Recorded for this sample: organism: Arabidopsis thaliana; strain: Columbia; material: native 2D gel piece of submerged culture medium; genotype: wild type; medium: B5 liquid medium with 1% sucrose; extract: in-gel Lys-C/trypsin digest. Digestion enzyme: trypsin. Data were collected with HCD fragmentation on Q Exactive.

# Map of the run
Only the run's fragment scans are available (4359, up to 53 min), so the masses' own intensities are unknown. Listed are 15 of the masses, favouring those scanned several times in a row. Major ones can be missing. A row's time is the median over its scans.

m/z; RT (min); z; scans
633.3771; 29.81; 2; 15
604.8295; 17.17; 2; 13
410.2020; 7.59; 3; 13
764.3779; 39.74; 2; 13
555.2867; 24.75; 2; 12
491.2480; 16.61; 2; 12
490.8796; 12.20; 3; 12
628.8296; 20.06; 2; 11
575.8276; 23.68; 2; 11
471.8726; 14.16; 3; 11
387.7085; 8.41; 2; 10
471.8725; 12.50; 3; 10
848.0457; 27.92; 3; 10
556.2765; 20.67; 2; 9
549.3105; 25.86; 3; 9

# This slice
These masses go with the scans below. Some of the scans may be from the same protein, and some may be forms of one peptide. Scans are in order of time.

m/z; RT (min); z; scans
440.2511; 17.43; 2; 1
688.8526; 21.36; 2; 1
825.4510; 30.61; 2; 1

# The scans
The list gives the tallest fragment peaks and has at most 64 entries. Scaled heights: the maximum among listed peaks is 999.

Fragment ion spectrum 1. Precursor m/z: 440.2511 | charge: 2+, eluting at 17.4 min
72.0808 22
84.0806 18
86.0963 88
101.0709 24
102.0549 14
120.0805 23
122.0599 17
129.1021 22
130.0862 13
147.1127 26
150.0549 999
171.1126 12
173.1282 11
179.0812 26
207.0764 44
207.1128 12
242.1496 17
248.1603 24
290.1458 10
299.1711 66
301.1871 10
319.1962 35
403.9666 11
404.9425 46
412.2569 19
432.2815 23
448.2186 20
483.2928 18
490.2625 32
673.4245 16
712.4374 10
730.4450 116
Suggested sequence: YLNGIATK
Confidence: 90%
Source protein: RNA cytidine acetyltransferase 1 (At1g10490, Q9XIK4, Arabidopsis thaliana)
Assigned peaks:
72.0808 22 n/a
84.0806 18 immonium K-NH3
86.0963 88 immonium L/I
101.0709 24 n/a
102.0549 14 n/a
120.0805 23 n/a
122.0599 17 n/a
129.1021 22 y1-H2O
130.0862 13 y1-NH3
147.1127 26 y1
150.0549 999 n/a
171.1126 12 n/a
173.1282 11 n/a
179.0812 26 n/a
207.0764 44 n/a
207.1128 12 n/a
242.1496 17 n/a
248.1603 24 y2
290.1458 10 n/a
299.1711 66 n/a
301.1871 10 y3-H2O
319.1962 35 y3
403.9666 11 n/a
404.9425 46 n/a
412.2569 19 n/a
432.2815 23 y4
448.2186 20 b4
483.2928 18 n/a
490.2625 32 n/a
673.4245 16 n/a
712.4374 10 n/a
730.4450 116 n/a

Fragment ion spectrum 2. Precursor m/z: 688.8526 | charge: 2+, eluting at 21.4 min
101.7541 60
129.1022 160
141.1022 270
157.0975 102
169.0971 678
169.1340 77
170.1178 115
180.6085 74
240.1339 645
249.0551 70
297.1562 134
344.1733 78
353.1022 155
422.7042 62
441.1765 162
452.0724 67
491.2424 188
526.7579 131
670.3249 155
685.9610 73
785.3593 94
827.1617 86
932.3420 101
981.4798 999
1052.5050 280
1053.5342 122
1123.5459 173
Suggested sequence: GVPAAPVDNFYAR
Confidence: 99%
Source protein: Beta-hexosaminidase 1 (HEXO1, A7WM73, Arabidopsis thaliana)
Assigned peaks:
101.7541 60 n/a
129.1022 160 a2
141.1022 270 int PA-CO
157.0975 102 b2
169.0971 678 int PA
169.1340 77 n/a
170.1178 115 n/a
180.6085 74 n/a
240.1339 645 int PAA
249.0551 70 n/a
297.1562 134 n/a
344.1733 78 n/a
353.1022 155 n/a
422.7042 62 n/a
441.1765 162 n/a
452.0724 67 n/a
491.2424 188 y8^2
526.7579 131 y9^2
670.3249 155 y5
685.9610 73 n/a
785.3593 94 y6
827.1617 86 n/a
932.3420 101 n/a
981.4798 999 y8
1052.5050 280 y9
1053.5342 122 n/a
1123.5459 173 y10

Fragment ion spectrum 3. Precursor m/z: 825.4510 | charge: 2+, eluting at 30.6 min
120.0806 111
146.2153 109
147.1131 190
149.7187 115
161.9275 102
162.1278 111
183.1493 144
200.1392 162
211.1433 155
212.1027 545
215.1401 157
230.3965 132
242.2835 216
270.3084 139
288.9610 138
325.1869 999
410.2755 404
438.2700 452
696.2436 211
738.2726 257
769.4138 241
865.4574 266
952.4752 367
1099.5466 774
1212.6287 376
Suggested sequence: IPNLIFSC[+57.0215]GSTSLLK
Confidence: 99%
Source protein: hypothetical protein (AT9943_LOCUS201, A0A7G2DQB0, Arabidopsis thaliana)
Assigned peaks:
120.0806 111 immonium F
146.2153 109 n/a
147.1131 190 y1
149.7187 115 n/a
161.9275 102 n/a
162.1278 111 n/a
183.1493 144 a2
200.1392 162 n/a
211.1433 155 b2
212.1027 545 int PN
215.1401 157 n/a
230.3965 132 n/a
242.2835 216 n/a
270.3084 139 n/a
288.9610 138 n/a
325.1869 999 b3
410.2755 404 a4
438.2700 452 b4
696.2436 211 n/a
738.2726 257 n/a
769.4138 241 n/a
865.4574 266 n/a
952.4752 367 y9
1099.5466 774 y10
1212.6287 376 y11

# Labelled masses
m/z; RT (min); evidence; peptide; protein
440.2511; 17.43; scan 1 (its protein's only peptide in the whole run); YLNGIATK; At1g10490 (rests on one peptide)
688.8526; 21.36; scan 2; GVPAAPVDNFYAR; HEXO1
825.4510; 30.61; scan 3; IPNLIFSC[+57.0215]GSTSLLK; hypothetical protein (A0A7G2DQB0)